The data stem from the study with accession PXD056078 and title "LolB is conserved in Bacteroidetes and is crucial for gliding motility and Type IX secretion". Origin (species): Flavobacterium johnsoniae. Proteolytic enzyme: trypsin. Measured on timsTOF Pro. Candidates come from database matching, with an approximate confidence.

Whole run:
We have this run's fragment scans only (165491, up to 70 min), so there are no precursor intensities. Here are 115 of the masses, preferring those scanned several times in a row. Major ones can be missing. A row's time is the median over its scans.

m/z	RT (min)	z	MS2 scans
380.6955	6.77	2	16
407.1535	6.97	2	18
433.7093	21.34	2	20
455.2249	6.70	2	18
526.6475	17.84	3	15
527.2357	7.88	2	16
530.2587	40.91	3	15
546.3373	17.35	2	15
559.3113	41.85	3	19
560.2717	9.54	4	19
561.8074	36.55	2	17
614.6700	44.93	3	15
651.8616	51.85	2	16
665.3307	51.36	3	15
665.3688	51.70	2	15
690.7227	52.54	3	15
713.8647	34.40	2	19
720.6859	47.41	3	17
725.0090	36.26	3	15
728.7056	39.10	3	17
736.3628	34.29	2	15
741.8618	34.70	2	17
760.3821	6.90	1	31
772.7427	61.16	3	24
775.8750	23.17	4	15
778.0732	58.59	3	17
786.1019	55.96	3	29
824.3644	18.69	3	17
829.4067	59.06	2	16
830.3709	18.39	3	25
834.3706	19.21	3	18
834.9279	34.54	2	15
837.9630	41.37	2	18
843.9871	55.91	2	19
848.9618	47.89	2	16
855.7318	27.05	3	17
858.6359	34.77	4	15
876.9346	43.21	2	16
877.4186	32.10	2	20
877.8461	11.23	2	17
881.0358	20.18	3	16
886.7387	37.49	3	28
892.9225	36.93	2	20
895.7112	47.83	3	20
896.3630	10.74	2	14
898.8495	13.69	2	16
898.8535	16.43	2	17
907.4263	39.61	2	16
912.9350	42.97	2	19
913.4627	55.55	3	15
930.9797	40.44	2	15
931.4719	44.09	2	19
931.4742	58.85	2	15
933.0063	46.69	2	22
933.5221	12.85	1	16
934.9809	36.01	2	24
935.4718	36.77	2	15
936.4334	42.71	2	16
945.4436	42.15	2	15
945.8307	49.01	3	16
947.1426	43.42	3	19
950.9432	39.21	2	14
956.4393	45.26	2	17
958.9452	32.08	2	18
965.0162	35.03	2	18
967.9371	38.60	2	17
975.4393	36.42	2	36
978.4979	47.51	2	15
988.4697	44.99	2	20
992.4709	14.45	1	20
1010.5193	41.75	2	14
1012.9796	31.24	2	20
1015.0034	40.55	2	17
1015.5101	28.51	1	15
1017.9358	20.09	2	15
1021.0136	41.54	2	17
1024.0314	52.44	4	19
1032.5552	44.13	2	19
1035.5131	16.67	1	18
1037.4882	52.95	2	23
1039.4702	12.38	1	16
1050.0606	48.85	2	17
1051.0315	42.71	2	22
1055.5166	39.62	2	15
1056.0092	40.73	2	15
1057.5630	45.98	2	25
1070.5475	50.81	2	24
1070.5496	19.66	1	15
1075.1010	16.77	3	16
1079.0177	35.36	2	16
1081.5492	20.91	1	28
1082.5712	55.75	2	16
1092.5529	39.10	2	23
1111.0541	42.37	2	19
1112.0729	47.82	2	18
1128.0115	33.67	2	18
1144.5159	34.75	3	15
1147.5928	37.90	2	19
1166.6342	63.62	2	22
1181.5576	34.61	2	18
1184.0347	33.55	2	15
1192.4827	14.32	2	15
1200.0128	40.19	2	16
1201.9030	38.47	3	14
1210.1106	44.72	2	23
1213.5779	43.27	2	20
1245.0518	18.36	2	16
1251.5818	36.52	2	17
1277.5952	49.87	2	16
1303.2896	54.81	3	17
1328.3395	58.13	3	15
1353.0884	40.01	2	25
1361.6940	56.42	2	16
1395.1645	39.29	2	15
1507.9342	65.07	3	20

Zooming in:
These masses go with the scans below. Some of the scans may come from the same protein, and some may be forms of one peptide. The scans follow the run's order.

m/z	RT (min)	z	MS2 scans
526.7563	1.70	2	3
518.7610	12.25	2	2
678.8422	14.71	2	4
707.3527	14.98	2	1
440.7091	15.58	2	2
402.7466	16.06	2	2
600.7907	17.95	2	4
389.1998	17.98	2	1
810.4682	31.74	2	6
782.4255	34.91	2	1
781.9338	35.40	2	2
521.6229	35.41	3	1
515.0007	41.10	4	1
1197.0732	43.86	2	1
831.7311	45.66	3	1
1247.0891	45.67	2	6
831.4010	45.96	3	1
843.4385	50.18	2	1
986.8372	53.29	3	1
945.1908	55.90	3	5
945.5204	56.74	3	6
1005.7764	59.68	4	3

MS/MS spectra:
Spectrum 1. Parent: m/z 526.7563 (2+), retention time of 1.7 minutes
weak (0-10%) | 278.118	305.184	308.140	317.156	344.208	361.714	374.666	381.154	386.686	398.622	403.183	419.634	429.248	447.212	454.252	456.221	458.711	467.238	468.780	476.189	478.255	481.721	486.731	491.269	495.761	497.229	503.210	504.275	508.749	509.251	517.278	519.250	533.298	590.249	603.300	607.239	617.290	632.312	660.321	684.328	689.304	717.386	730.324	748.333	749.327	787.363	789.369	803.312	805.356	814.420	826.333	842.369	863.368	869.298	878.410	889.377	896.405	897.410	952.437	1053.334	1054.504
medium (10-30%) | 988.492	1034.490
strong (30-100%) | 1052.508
Peak assignments: 305.18 = y3+, 317.16 = b5++, 374.67 = b6++, 403.18 = b7++, 456.22 = b4-CH4SO+, 533.30 = y5+, 730.32 = b6-H2O+, 748.33 = b6+, 805.36 = b7+, 878.41 = y8-H2O+, 889.38 = b8-NH3+, 896.41 = y8+, 1052.51 = prec+
Shortlist:
#1 RTM[Oxidation]DIDGTK	90%
From: LVIVD repeat protein (Fjoh_2960, A5FFN4)

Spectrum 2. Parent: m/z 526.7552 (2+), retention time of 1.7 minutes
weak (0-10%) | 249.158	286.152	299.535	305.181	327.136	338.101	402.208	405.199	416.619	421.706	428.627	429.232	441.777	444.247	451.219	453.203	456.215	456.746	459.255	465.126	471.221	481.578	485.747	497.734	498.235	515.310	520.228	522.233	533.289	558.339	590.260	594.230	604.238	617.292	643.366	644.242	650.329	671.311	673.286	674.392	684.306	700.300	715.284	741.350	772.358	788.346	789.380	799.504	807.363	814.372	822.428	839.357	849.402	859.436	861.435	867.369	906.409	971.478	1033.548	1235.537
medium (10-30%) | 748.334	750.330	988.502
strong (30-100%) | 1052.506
Same precursor as scan 1 and at about the same time. The peaks in common include scan 1's b6+, y3+ and y5+.
Peak assignments: 305.18 = y3+, 402.21 = y4-H2O+, 405.20 = b3+, 520.23 = b4+, 533.29 = y5+, 748.33 = b6+, 788.35 = b7-NH3+, 906.41 = b8+
Shortlist:
#1 RTM[Oxidation]DIDGTK	90%
From: LVIVD repeat protein (Fjoh_2960, A5FFN4)

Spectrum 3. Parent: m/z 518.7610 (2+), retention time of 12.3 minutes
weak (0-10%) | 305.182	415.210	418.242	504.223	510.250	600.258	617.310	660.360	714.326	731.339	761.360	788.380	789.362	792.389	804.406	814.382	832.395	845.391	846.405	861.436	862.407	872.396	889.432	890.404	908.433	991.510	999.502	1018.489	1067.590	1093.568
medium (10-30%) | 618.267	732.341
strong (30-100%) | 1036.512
Against scan 2, this peptide measures about 15.99 Da lighter. Shared peaks include scan 2's y3+. Moved by the same mass: scan 2's b6+ to 732.34, b8+ to 890.40.
Peak assignments: 305.18 = y3+, 504.22 = b4+, 510.25 = prec-NH3++, 617.31 = b5+, 714.33 = b6-H2O+, 732.34 = b6+, 761.36 = y7-H2O+, 789.36 = b7+, 862.41 = y8-H2O+, 872.40 = b8-H2O+, 890.40 = b8+, 1036.51 = prec+
Shortlist:
#1 RTMDIDGTK	99%
From: LVIVD repeat protein (Fjoh_2960, A5FFN4)

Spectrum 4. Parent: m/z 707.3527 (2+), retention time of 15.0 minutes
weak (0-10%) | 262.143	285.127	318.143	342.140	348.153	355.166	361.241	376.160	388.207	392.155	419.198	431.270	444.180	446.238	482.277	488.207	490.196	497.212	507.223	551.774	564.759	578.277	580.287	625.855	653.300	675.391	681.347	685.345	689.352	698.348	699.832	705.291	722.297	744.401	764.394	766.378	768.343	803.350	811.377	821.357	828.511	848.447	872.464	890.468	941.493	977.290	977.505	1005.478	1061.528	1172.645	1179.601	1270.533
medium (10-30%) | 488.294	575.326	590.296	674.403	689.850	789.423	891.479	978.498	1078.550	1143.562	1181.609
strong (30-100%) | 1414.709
Peak assignments: 318.14 = b3-H2O+, 419.20 = b4-H2O+, 431.27 = y3+, 488.29 = y4+, 575.33 = y5+, 590.30 = y11++, 674.40 = y6+, 698.35 = prec-H2O++, 722.30 = b7-H2O+, 789.42 = y7+, 821.36 = b8-H2O+, 872.46 = y8-H2O+, 890.47 = y8+, 977.51 = y9+, 1061.53 = y10-NH3+, 1078.55 = y10+, 1179.60 = y11+
Shortlist:
#1 SFTTSTDVSGAK[Carbamidomethyl]R	70%
#2 something unlisted	30%
From: LVIVD repeat protein (Fjoh_2960, A5FFN4), if the peptide is right

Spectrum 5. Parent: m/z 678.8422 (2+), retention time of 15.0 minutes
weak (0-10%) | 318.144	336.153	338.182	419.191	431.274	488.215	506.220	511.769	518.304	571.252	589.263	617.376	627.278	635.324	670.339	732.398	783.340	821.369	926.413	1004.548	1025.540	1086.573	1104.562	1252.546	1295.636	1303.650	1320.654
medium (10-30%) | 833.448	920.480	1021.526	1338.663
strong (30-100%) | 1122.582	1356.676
Peak assignments: 318.14 = b3-H2O+, 336.15 = b3+, 419.19 = b4-H2O+, 431.27 = y4+, 506.22 = b5-H2O+, 518.30 = y5+, 617.38 = y6+, 635.32 = y12++, 670.34 = prec-NH3++, 732.40 = y7+, 821.37 = b8-H2O+, 833.45 = y8+, 920.48 = y9+, 926.41 = b9+, 1021.53 = y10+, 1104.56 = y11-H2O+, 1122.58 = y11+, 1356.68 = prec+
Shortlist:
#1 SFTTSTDVSGAKR	99%
From: LVIVD repeat protein (Fjoh_2960, A5FFN4)

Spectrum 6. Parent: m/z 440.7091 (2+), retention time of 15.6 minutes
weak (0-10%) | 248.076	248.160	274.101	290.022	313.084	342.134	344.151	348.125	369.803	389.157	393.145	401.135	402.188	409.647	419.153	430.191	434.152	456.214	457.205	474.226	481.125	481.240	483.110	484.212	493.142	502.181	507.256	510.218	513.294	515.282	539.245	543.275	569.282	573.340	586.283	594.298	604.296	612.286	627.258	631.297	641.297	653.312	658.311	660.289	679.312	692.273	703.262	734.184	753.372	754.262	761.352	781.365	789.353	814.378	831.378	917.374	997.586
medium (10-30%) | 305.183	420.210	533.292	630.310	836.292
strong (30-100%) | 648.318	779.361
Peak assignments: 248.16 = y2+, 274.10 = int DGT, 305.18 = y3+, 348.13 = b3+, 420.21 = y4+, 515.28 = y5-H2O+, 533.29 = y5+, 630.31 = y6-H2O+, 631.30 = y6-NH3+, 648.32 = y6+, 761.35 = y7-H2O+, 779.36 = y7+
Shortlist:
#1 TMDIDGTK	99%
From: LVIVD repeat protein (Fjoh_2960, A5FFN4)

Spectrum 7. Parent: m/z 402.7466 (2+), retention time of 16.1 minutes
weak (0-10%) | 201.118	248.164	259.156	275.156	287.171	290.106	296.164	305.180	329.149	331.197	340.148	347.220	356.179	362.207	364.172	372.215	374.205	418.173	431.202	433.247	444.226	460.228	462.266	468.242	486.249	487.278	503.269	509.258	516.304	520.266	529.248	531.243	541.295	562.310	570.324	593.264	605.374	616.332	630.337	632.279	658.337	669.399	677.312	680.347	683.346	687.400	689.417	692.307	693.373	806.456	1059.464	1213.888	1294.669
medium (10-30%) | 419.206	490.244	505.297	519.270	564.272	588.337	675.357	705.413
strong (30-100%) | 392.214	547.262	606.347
Peak assignments: 248.16 = y2+, 287.17 = y3-H2O+, 305.18 = y3+, 374.21 = y4-H2O+, 392.21 = y4+, 505.30 = y5+, 588.34 = y6-H2O+, 606.35 = y6+, 687.40 = y7-H2O+, 705.41 = y7+
Shortlist:
#1 VVTLSGTK	99%
From: LVIVD repeat protein (Fjoh_2960, A5FFN4)

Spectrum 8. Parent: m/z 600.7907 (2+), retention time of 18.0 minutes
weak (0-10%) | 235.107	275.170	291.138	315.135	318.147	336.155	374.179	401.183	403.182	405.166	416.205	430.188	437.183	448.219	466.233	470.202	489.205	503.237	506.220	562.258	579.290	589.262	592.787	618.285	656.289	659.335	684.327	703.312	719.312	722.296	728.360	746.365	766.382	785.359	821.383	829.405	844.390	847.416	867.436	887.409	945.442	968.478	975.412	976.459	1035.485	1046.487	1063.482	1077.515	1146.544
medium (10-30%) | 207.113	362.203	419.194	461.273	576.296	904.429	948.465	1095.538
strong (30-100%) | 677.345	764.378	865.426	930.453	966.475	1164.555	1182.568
Relative to scan 5, the neutral mass is about 156.10 Da lighter. Recurring here: scan 5's b3+. Moved by the same mass: scan 5's y4+ to 275.17 (y3+ here), y5+ to 362.20 (y4+ here), y6+ to 461.27 (y5+ here), y7+ to 576.30 (y6+ here), y8+ to 677.35 (y7+ here).
Peak assignments: 207.11 = a2+, 235.11 = b2+, 275.17 = y3+, 318.15 = b3-H2O+, 336.16 = b3+, 362.20 = y4+, 374.18 = y8-NH3++, 403.18 = int STDV, 419.19 = b4-H2O+, 461.27 = y5+, 506.22 = b5-H2O+, 576.30 = y6+, 659.34 = y7-H2O+, 677.35 = y7+, 722.30 = b7-H2O+, 746.37 = y8-H2O+, 764.38 = y8+, 847.42 = y9-H2O+, 865.43 = y9+, 948.47 = y10-H2O+, 966.48 = y10+, 1095.54 = y11-H2O+
Shortlist:
#1 SFTTSTDVSGAK	99%
From: LVIVD repeat protein (Fjoh_2960, A5FFN4)

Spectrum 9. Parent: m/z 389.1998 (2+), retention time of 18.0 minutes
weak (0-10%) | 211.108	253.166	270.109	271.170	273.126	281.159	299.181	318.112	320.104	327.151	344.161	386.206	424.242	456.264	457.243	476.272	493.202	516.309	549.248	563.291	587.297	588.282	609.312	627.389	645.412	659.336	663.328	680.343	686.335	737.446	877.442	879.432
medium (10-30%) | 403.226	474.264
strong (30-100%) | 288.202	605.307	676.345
Peak assignments: 288.20 = y2+, 318.11 = int MAD, 386.21 = y3-NH3+, 403.23 = y3+, 456.26 = y4-H2O+, 457.24 = y4-NH3+, 474.26 = y4+, 587.30 = y5-H2O+, 588.28 = y5-NH3+, 605.31 = y5+, 676.35 = y6+
Shortlist:
#1 TAMADLR	99%
From: LVIVD repeat protein (Fjoh_2960, A5FFN4)

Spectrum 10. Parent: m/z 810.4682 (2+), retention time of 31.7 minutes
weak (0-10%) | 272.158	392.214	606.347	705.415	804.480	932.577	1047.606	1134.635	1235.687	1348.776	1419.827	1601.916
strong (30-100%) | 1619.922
Against scan 7, the neutral mass is about 815.44 Da heavier. Shared peaks include scan 7's y4+, y6+ and y7+.
Peak assignments: 272.16 = b3+, 392.21 = y4+, 606.35 = y6+, 705.42 = y7+, 804.48 = y8+, 932.58 = y9+, 1047.61 = y10+, 1134.64 = y11+, 1235.69 = y12+, 1348.78 = y13+, 1619.92 = prec+
Shortlist:
#1 SIALTSDKVVTLSGTK	99%
From: LVIVD repeat protein (Fjoh_2960, A5FFN4)

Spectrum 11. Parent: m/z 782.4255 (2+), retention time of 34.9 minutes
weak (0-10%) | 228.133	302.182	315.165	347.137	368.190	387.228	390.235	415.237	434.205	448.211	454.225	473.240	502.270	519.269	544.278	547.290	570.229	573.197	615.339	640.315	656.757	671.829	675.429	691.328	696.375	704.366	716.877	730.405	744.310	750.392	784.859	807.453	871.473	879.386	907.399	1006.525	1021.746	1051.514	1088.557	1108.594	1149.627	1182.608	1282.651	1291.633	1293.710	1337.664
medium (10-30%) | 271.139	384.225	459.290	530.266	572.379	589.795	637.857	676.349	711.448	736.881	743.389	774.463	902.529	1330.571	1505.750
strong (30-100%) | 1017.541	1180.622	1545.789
Peak assignments: 228.13 = int NI, 271.14 = b3+, 384.23 = b4+, 459.29 = y4+, 530.27 = b5-NH3+, 547.29 = b5+, 572.38 = y5+, 704.37 = y12++, 774.46 = y7+, 902.53 = y8+, 1017.54 = y9+, 1180.62 = y10+, 1293.71 = y11+
Shortlist:
#1 GVNIYN[Deamidated]QTTLALQK	98%
From: LVIVD repeat protein (Fjoh_2960, A5FFN4)

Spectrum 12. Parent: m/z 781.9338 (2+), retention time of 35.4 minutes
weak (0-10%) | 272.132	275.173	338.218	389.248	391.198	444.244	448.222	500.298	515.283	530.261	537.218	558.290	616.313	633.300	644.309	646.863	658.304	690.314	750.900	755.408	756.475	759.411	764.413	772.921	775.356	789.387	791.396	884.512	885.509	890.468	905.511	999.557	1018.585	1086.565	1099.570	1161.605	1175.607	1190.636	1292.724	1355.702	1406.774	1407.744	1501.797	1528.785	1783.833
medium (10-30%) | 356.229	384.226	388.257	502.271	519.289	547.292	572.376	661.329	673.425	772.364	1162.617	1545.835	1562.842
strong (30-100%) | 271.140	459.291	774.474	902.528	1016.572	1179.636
Against scan 11, this peptide measures about 0.98 Da lighter. Recurring here: scan 11's b3+, b4+, b5+, y4+, y5+, y7+ and y8+. Moved by the same mass: that scan's y9+ to 1016.57, y10+ to 1179.64, y11+ to 1292.72.
Peak assignments: 271.14 = b3+, 275.17 = y2+, 356.23 = a4+, 384.23 = b4+, 388.26 = y3+, 391.20 = int NIY, 444.24 = int QTTL, 459.29 = y4+, 519.29 = a5+, 530.26 = b5-NH3+, 547.29 = b5+, 572.38 = y5+, 644.31 = b6-NH3+, 646.86 = y11++, 661.33 = b6+, 673.43 = y6+, 772.36 = b7-NH3+, 772.92 = prec-H2O++, 774.47 = y7+, 789.39 = b7+, 884.51 = y8-H2O+, 885.51 = y8-NH3+, 902.53 = y8+, 999.56 = y9-NH3+, 1016.57 = y9+, 1086.57 = b10-H2O+, 1162.62 = y10-NH3+, 1175.61 = b11+, 1179.64 = y10+, 1292.72 = y11+, 1406.77 = y12+
Shortlist:
#1 GVNIYNQTTLALQK	99%
From: LVIVD repeat protein (Fjoh_2960, A5FFN4)

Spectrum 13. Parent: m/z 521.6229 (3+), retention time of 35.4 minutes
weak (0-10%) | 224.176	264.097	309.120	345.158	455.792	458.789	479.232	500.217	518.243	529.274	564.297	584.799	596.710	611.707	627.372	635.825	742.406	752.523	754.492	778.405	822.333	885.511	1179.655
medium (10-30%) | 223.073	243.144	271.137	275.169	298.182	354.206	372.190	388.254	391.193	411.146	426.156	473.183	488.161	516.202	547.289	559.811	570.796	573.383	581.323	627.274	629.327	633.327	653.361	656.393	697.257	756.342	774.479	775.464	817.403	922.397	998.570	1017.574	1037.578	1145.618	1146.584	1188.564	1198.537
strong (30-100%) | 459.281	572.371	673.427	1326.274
The same neutral mass as scan 12, at another charge and at about the same time. The peaks in common include that scan's b3+, b5+, y2+, y3+, y5+, y6+, y7+ and y10+.
Peak assignments: 243.14 = a3+, 271.14 = b3+, 275.17 = y2+, 388.25 = y3+, 529.27 = b5-H2O+, 547.29 = b5+, 572.37 = y5+, 581.32 = y10-H2O++, 656.39 = y6-NH3+, 673.43 = y6+, 774.48 = y7+, 885.51 = y8-NH3+, 998.57 = y9-H2O+, 1179.66 = y10+
Shortlist:
#1 GVNIYNQTTLALQK	99%
From: LVIVD repeat protein (Fjoh_2960, A5FFN4)

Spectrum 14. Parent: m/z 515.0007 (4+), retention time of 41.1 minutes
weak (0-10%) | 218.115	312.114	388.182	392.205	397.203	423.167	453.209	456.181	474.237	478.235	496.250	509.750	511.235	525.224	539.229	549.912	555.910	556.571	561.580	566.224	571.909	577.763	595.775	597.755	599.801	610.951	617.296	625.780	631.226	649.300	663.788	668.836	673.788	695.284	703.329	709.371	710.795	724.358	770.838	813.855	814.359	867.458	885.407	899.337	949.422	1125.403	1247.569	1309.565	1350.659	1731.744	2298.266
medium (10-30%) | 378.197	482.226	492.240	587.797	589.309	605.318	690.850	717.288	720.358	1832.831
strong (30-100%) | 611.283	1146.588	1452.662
Peak assignments: -
Shortlist: unassigned

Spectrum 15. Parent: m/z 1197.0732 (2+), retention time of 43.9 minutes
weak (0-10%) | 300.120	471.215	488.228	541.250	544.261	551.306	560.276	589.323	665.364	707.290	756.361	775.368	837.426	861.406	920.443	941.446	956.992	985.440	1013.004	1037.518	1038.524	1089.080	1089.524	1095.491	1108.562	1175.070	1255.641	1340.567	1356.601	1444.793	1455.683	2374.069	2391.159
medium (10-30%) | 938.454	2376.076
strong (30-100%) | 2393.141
Peak assignments: 300.12 = b3-H2O+, 488.23 = b5+, 665.36 = y6+, 756.36 = b8-H2O+, 837.43 = y8+, 861.41 = b9+, 920.44 = y9-H2O+, 938.45 = y9+, 1037.52 = y10+, 1038.52 = y20++, 1108.56 = y11+, 1255.64 = y12+, 1356.60 = b13+, 1455.68 = b14+, 2393.14 = prec+
Shortlist:
#1 TTDVAANTSNYFAVTGDNGSLFK	90%
From: LVIVD repeat protein (Fjoh_2960, A5FFN4)

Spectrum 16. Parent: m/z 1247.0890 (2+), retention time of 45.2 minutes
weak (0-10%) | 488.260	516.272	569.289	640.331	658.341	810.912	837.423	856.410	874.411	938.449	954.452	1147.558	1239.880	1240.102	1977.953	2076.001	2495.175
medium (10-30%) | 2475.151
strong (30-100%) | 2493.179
Peak assignments: 516.27 = b5+, 569.29 = b6-H2O+, 640.33 = b7-H2O+, 658.34 = b7+, 837.42 = y8+, 856.41 = b9-H2O+, 874.41 = b9+, 938.45 = y9+, 1977.95 = y19+, 2493.18 = prec+
Shortlist:
#1 VTTDVAAN[Deamidated]TSNYFAVTGDNGSLFK	50%
#2 VTTDVAANTSN[Deamidated]YFAVTGDNGSLFK	5%
#3 something unlisted	45%
From: LVIVD repeat protein (Fjoh_2960, A5FFN4), if the peptide is right

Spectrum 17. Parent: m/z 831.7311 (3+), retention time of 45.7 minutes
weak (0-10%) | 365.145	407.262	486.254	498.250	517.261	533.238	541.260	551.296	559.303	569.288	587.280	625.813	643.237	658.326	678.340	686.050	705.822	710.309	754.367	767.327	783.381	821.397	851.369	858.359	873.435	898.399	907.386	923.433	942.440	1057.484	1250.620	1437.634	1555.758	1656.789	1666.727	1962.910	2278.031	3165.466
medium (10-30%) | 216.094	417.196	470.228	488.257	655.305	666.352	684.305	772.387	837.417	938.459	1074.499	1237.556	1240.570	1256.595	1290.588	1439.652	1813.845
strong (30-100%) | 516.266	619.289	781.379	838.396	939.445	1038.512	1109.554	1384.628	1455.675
Peak assignments: 365.15 = int SNY, 407.26 = y3+, 417.20 = b4+, 470.23 = y9++, 498.25 = b5-H2O+, 516.27 = b5+, 569.29 = b6-H2O+, 666.35 = y6+, 754.37 = b8-H2O+, 772.39 = b8+, 781.38 = y7+, 838.40 = y8+, 873.44 = b9+, 939.45 = y9+, 942.44 = b10-H2O+, 1038.51 = y10+, 1057.48 = b11-NH3+, 1074.50 = b11+, 1109.55 = y11+, 1237.56 = b12+, 1256.60 = y12+, 1384.63 = b13+, 1455.68 = b14+
Shortlist:
#1 VTTDVAANTSNYFAVTGDN[Deamidated]GSLFK	95%
From: LVIVD repeat protein (Fjoh_2960, A5FFN4)

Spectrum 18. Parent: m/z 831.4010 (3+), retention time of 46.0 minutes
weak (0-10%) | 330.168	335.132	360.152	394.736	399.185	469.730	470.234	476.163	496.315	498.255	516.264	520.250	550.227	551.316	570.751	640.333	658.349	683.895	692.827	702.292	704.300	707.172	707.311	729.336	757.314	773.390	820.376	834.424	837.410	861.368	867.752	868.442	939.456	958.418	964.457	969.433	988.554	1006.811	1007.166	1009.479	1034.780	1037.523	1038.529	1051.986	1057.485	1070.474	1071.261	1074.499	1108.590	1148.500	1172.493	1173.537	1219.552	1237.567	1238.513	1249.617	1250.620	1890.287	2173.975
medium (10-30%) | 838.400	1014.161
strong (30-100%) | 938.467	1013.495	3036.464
Relative to scan 17, the neutral mass is about 0.99 Da lighter. Shared peaks include scan 17's b5+, b11+ and b12+. Moved by the same mass, divided by the ion's charge: scan 17's y8+ to 837.41, y9+ to 938.47, y9++ to 469.73, y10+ to 1037.52.
Peak assignments: 399.19 = b4-H2O+, 469.73 = y9++, 498.26 = b5-H2O+, 516.26 = b5+, 551.32 = y5+, 640.33 = b7-H2O+, 820.38 = y8-NH3+, 837.41 = y8+, 938.47 = y9+, 1037.52 = y10+, 1057.49 = b11-NH3+, 1074.50 = b11+, 1219.55 = b12-H2O+, 1237.57 = b12+, 2173.98 = y21-NH3+
Shortlist:
#1 VTTDVAANTSNYFAVTGDNGSLFK	90%
From: LVIVD repeat protein (Fjoh_2960, A5FFN4)

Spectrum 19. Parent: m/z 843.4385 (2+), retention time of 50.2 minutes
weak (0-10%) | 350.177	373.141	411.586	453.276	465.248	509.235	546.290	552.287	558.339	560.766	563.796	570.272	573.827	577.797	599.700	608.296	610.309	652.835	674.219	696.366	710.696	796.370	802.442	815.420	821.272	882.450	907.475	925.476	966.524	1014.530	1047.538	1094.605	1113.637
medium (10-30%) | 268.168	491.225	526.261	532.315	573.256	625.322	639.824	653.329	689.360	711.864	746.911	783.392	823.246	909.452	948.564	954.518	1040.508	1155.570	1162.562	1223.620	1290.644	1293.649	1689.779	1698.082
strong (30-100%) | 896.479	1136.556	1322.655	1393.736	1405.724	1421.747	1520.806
Peak assignments: 268.17 = int PAV, 532.32 = y5+, 573.26 = b5+, 577.80 = b11++, 652.84 = b13-H2O++, 653.33 = b13-NH3++, 783.39 = b7+, 896.48 = b8+, 1113.64 = y11+, 1136.56 = b11-H2O+, 1322.66 = b13+, 1393.74 = a14+, 1421.75 = b14+, 1520.81 = b15+
Shortlist:
#1 DVDKDPLLGSNPAVVF	99%
From: LVIVD repeat protein (Fjoh_2960, A5FFN4)

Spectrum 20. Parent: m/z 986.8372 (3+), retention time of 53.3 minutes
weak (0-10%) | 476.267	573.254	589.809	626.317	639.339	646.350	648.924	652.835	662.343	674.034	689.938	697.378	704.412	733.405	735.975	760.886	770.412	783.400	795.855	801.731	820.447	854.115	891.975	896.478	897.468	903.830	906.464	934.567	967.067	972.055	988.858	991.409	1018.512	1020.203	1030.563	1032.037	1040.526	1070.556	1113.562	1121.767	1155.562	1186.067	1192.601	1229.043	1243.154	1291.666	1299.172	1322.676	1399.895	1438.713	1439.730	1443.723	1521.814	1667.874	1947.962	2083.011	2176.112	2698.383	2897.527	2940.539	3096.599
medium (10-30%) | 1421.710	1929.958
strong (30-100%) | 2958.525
Relative to scan 19, the neutral mass is about 1272.63 Da heavier. Shared peaks include that scan's b5+, b7+, b8+ and b13+.
Peak assignments: 476.27 = y4+, 573.25 = b5+, 626.32 = b12++, 652.84 = b13-H2O++, 733.41 = y7+, 760.89 = y14-NH3++, 783.40 = b7+, 820.45 = y8+, 896.48 = b8+, 1030.56 = y10+, 1032.04 = y20++, 1040.53 = b10+, 1113.56 = b21++, 1291.67 = y12+, 1322.68 = b13+, 1421.71 = b14+, 1438.71 = y13+, 1667.87 = b16+, 2176.11 = y21+, 2958.53 = prec+
Shortlist:
#1 DVDKDPLLGSNPAVVFNM[Oxidation]PLSSGLLTDK	90%
From: LVIVD repeat protein (Fjoh_2960, A5FFN4)

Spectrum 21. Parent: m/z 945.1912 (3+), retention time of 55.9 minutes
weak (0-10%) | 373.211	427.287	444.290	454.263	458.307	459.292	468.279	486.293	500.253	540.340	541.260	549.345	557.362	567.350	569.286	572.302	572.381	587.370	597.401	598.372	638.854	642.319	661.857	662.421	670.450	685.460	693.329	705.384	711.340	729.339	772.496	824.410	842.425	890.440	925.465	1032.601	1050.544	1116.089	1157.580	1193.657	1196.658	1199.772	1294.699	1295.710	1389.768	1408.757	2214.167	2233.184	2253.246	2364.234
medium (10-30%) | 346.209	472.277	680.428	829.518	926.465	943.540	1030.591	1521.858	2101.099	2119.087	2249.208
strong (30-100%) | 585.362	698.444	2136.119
Peak assignments: 346.21 = y4+, 373.21 = int TSAL, 454.26 = b5-H2O+, 459.29 = y5+, 472.28 = b5+, 541.26 = int PNTDI, 567.35 = b6-H2O+, 572.38 = y6+, 585.36 = b6+, 638.85 = y13-H2O++, 670.45 = a7+, 680.43 = b7-H2O+, 685.46 = y7+, 698.44 = b7+, 772.50 = y8+, 829.52 = y9+, 1030.59 = y11+, 1116.09 = y22-H2O++, 1193.66 = y12+, 1294.70 = y13+, 1295.71 = y13+ M+1, 1389.77 = y14-H2O+, 1408.76 = b14-H2O+, 1521.86 = b15-H2O+, 2119.09 = y21-NH3+, 2136.12 = y21+, 2249.21 = y22+
Shortlist:
#1 LVTSALIPNTDITSLTYSNGSLIIGAAK	90%
From: LVIVD repeat protein (Fjoh_2960, A5FFN4)

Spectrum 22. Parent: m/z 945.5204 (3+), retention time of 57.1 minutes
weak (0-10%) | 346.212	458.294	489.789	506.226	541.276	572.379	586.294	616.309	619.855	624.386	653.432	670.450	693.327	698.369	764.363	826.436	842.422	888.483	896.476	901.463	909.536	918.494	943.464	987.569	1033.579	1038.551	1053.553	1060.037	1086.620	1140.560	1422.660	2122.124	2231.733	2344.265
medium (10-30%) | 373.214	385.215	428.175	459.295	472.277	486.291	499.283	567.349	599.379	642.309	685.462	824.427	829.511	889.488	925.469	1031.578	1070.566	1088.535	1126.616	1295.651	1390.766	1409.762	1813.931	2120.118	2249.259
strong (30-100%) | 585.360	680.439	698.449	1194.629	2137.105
Relative to scan 21, this peptide measures about 0.99 Da heavier. The peaks in common include that scan's b5+, b6+, b7+, y4+, y5+, y6+, y7+ and y9+. Moved by the same mass: scan 21's y11+ to 1031.58, y12+ to 1194.63, y21+ to 2137.11.
Peak assignments: 346.21 = y4+, 428.18 = int PNTD, 459.30 = y5+, 472.28 = b5+, 567.35 = b6-H2O+, 572.38 = y6+, 585.36 = b6+, 642.31 = int PNTDIT, 670.45 = a7+, 680.44 = b7-H2O+, 685.46 = y7+, 698.45 = b7+, 829.51 = y9+, 909.54 = b9+, 1031.58 = y11+, 1060.04 = y21-H2O++, 1194.63 = y12+, 1390.77 = y14-H2O+, 1409.76 = b14-NH3+, 2120.12 = y21-NH3+, 2137.11 = y21+
Shortlist:
#1 LVTSALIPNTDITSLTYSN[Deamidated]GSLIIGAAK	90%
From: LVIVD repeat protein (Fjoh_2960, A5FFN4)

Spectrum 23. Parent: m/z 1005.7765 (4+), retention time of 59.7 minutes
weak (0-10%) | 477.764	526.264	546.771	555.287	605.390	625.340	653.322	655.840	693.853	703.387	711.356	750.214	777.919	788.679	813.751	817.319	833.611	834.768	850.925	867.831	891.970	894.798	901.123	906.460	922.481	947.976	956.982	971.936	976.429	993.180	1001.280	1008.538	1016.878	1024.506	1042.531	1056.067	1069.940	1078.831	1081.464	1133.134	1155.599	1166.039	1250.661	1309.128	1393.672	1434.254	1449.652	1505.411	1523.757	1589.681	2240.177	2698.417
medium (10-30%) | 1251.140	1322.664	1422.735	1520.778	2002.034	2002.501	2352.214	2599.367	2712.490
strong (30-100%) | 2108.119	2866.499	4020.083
Compared with scan 19, this peptide measures about 2334.21 Da heavier. Shared peaks include scan 19's b13+ and b15+. Shifted by that mass: that scan's y5+ to 2866.50 (y26+ here).
Peak assignments: 653.32 = b13-NH3++, 703.39 = y19+++, 711.36 = b14++, 947.98 = b18-H2O++, 956.98 = b18++, 1001.28 = prec-H2O++++, 1250.66 = y22++, 1322.66 = b13+, 1422.74 = y12-H2O+, 1520.78 = b15+, 2108.12 = y19+, 2599.37 = y23+, 2698.42 = y24+, 2866.50 = y26+, 4020.08 = prec+
Shortlist:
#1 DVDKDPLLGSNPAVVFNMPLSSGLLTDKLTTNYLESR	60%
#2 something unlisted	40%
From: LVIVD repeat protein (Fjoh_2960, A5FFN4), if the peptide is right

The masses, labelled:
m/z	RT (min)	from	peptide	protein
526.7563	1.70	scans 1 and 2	RTM[Oxidation]DIDGTK	LVIVD repeat protein (A5FFN4)
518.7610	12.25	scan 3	RTMDIDGTK	LVIVD repeat protein (A5FFN4)
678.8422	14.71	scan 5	SFTTSTDVSGAKR	LVIVD repeat protein (A5FFN4)
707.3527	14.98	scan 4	SFTTSTDVSGAK[Carbamidomethyl]R (uncertain)	LVIVD repeat protein (A5FFN4), if the peptide is right
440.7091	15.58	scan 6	TMDIDGTK	LVIVD repeat protein (A5FFN4)
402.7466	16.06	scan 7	VVTLSGTK	LVIVD repeat protein (A5FFN4)
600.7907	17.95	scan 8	SFTTSTDVSGAK	LVIVD repeat protein (A5FFN4)
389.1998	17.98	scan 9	TAMADLR	LVIVD repeat protein (A5FFN4)
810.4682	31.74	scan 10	SIALTSDKVVTLSGTK	LVIVD repeat protein (A5FFN4)
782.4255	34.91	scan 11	GVNIYN[Deamidated]QTTLALQK	LVIVD repeat protein (A5FFN4)
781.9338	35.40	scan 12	GVNIYNQTTLALQK	LVIVD repeat protein (A5FFN4)
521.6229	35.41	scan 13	GVNIYNQTTLALQK	LVIVD repeat protein (A5FFN4)
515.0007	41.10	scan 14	unlabelled	-
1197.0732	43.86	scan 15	TTDVAANTSNYFAVTGDNGSLFK	LVIVD repeat protein (A5FFN4)
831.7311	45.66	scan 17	VTTDVAANTSNYFAVTGDN[Deamidated]GSLFK	LVIVD repeat protein (A5FFN4)
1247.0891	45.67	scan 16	VTTDVAAN[Deamidated]TSNYFAVTGDNGSLFK (only a guess)	LVIVD repeat protein (A5FFN4), if the peptide is right
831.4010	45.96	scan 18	VTTDVAANTSNYFAVTGDNGSLFK	LVIVD repeat protein (A5FFN4)
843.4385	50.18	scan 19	DVDKDPLLGSNPAVVF	LVIVD repeat protein (A5FFN4)
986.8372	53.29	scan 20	DVDKDPLLGSNPAVVFNM[Oxidation]PLSSGLLTDK	LVIVD repeat protein (A5FFN4)
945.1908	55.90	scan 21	LVTSALIPNTDITSLTYSNGSLIIGAAK	LVIVD repeat protein (A5FFN4)
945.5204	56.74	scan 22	LVTSALIPNTDITSLTYSN[Deamidated]GSLIIGAAK	LVIVD repeat protein (A5FFN4)
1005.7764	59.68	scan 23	DVDKDPLLGSNPAVVFNMPLSSGLLTDKLTTNYLESR (uncertain)	LVIVD repeat protein (A5FFN4), if the peptide is right

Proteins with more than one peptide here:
- Scans 1, 2, 3, 5, 6, 7, 8, 9, 10, 11, 12, 13, 15, 17, 18, 19, 20, 21 and 22: 13 peptides of LVIVD repeat protein (Fjoh_2960, A5FFN4). These scans cover residues 133-188, 198-221 and 233-290 of its 540 residues. Scans 4, 16 and 23 may belong here too.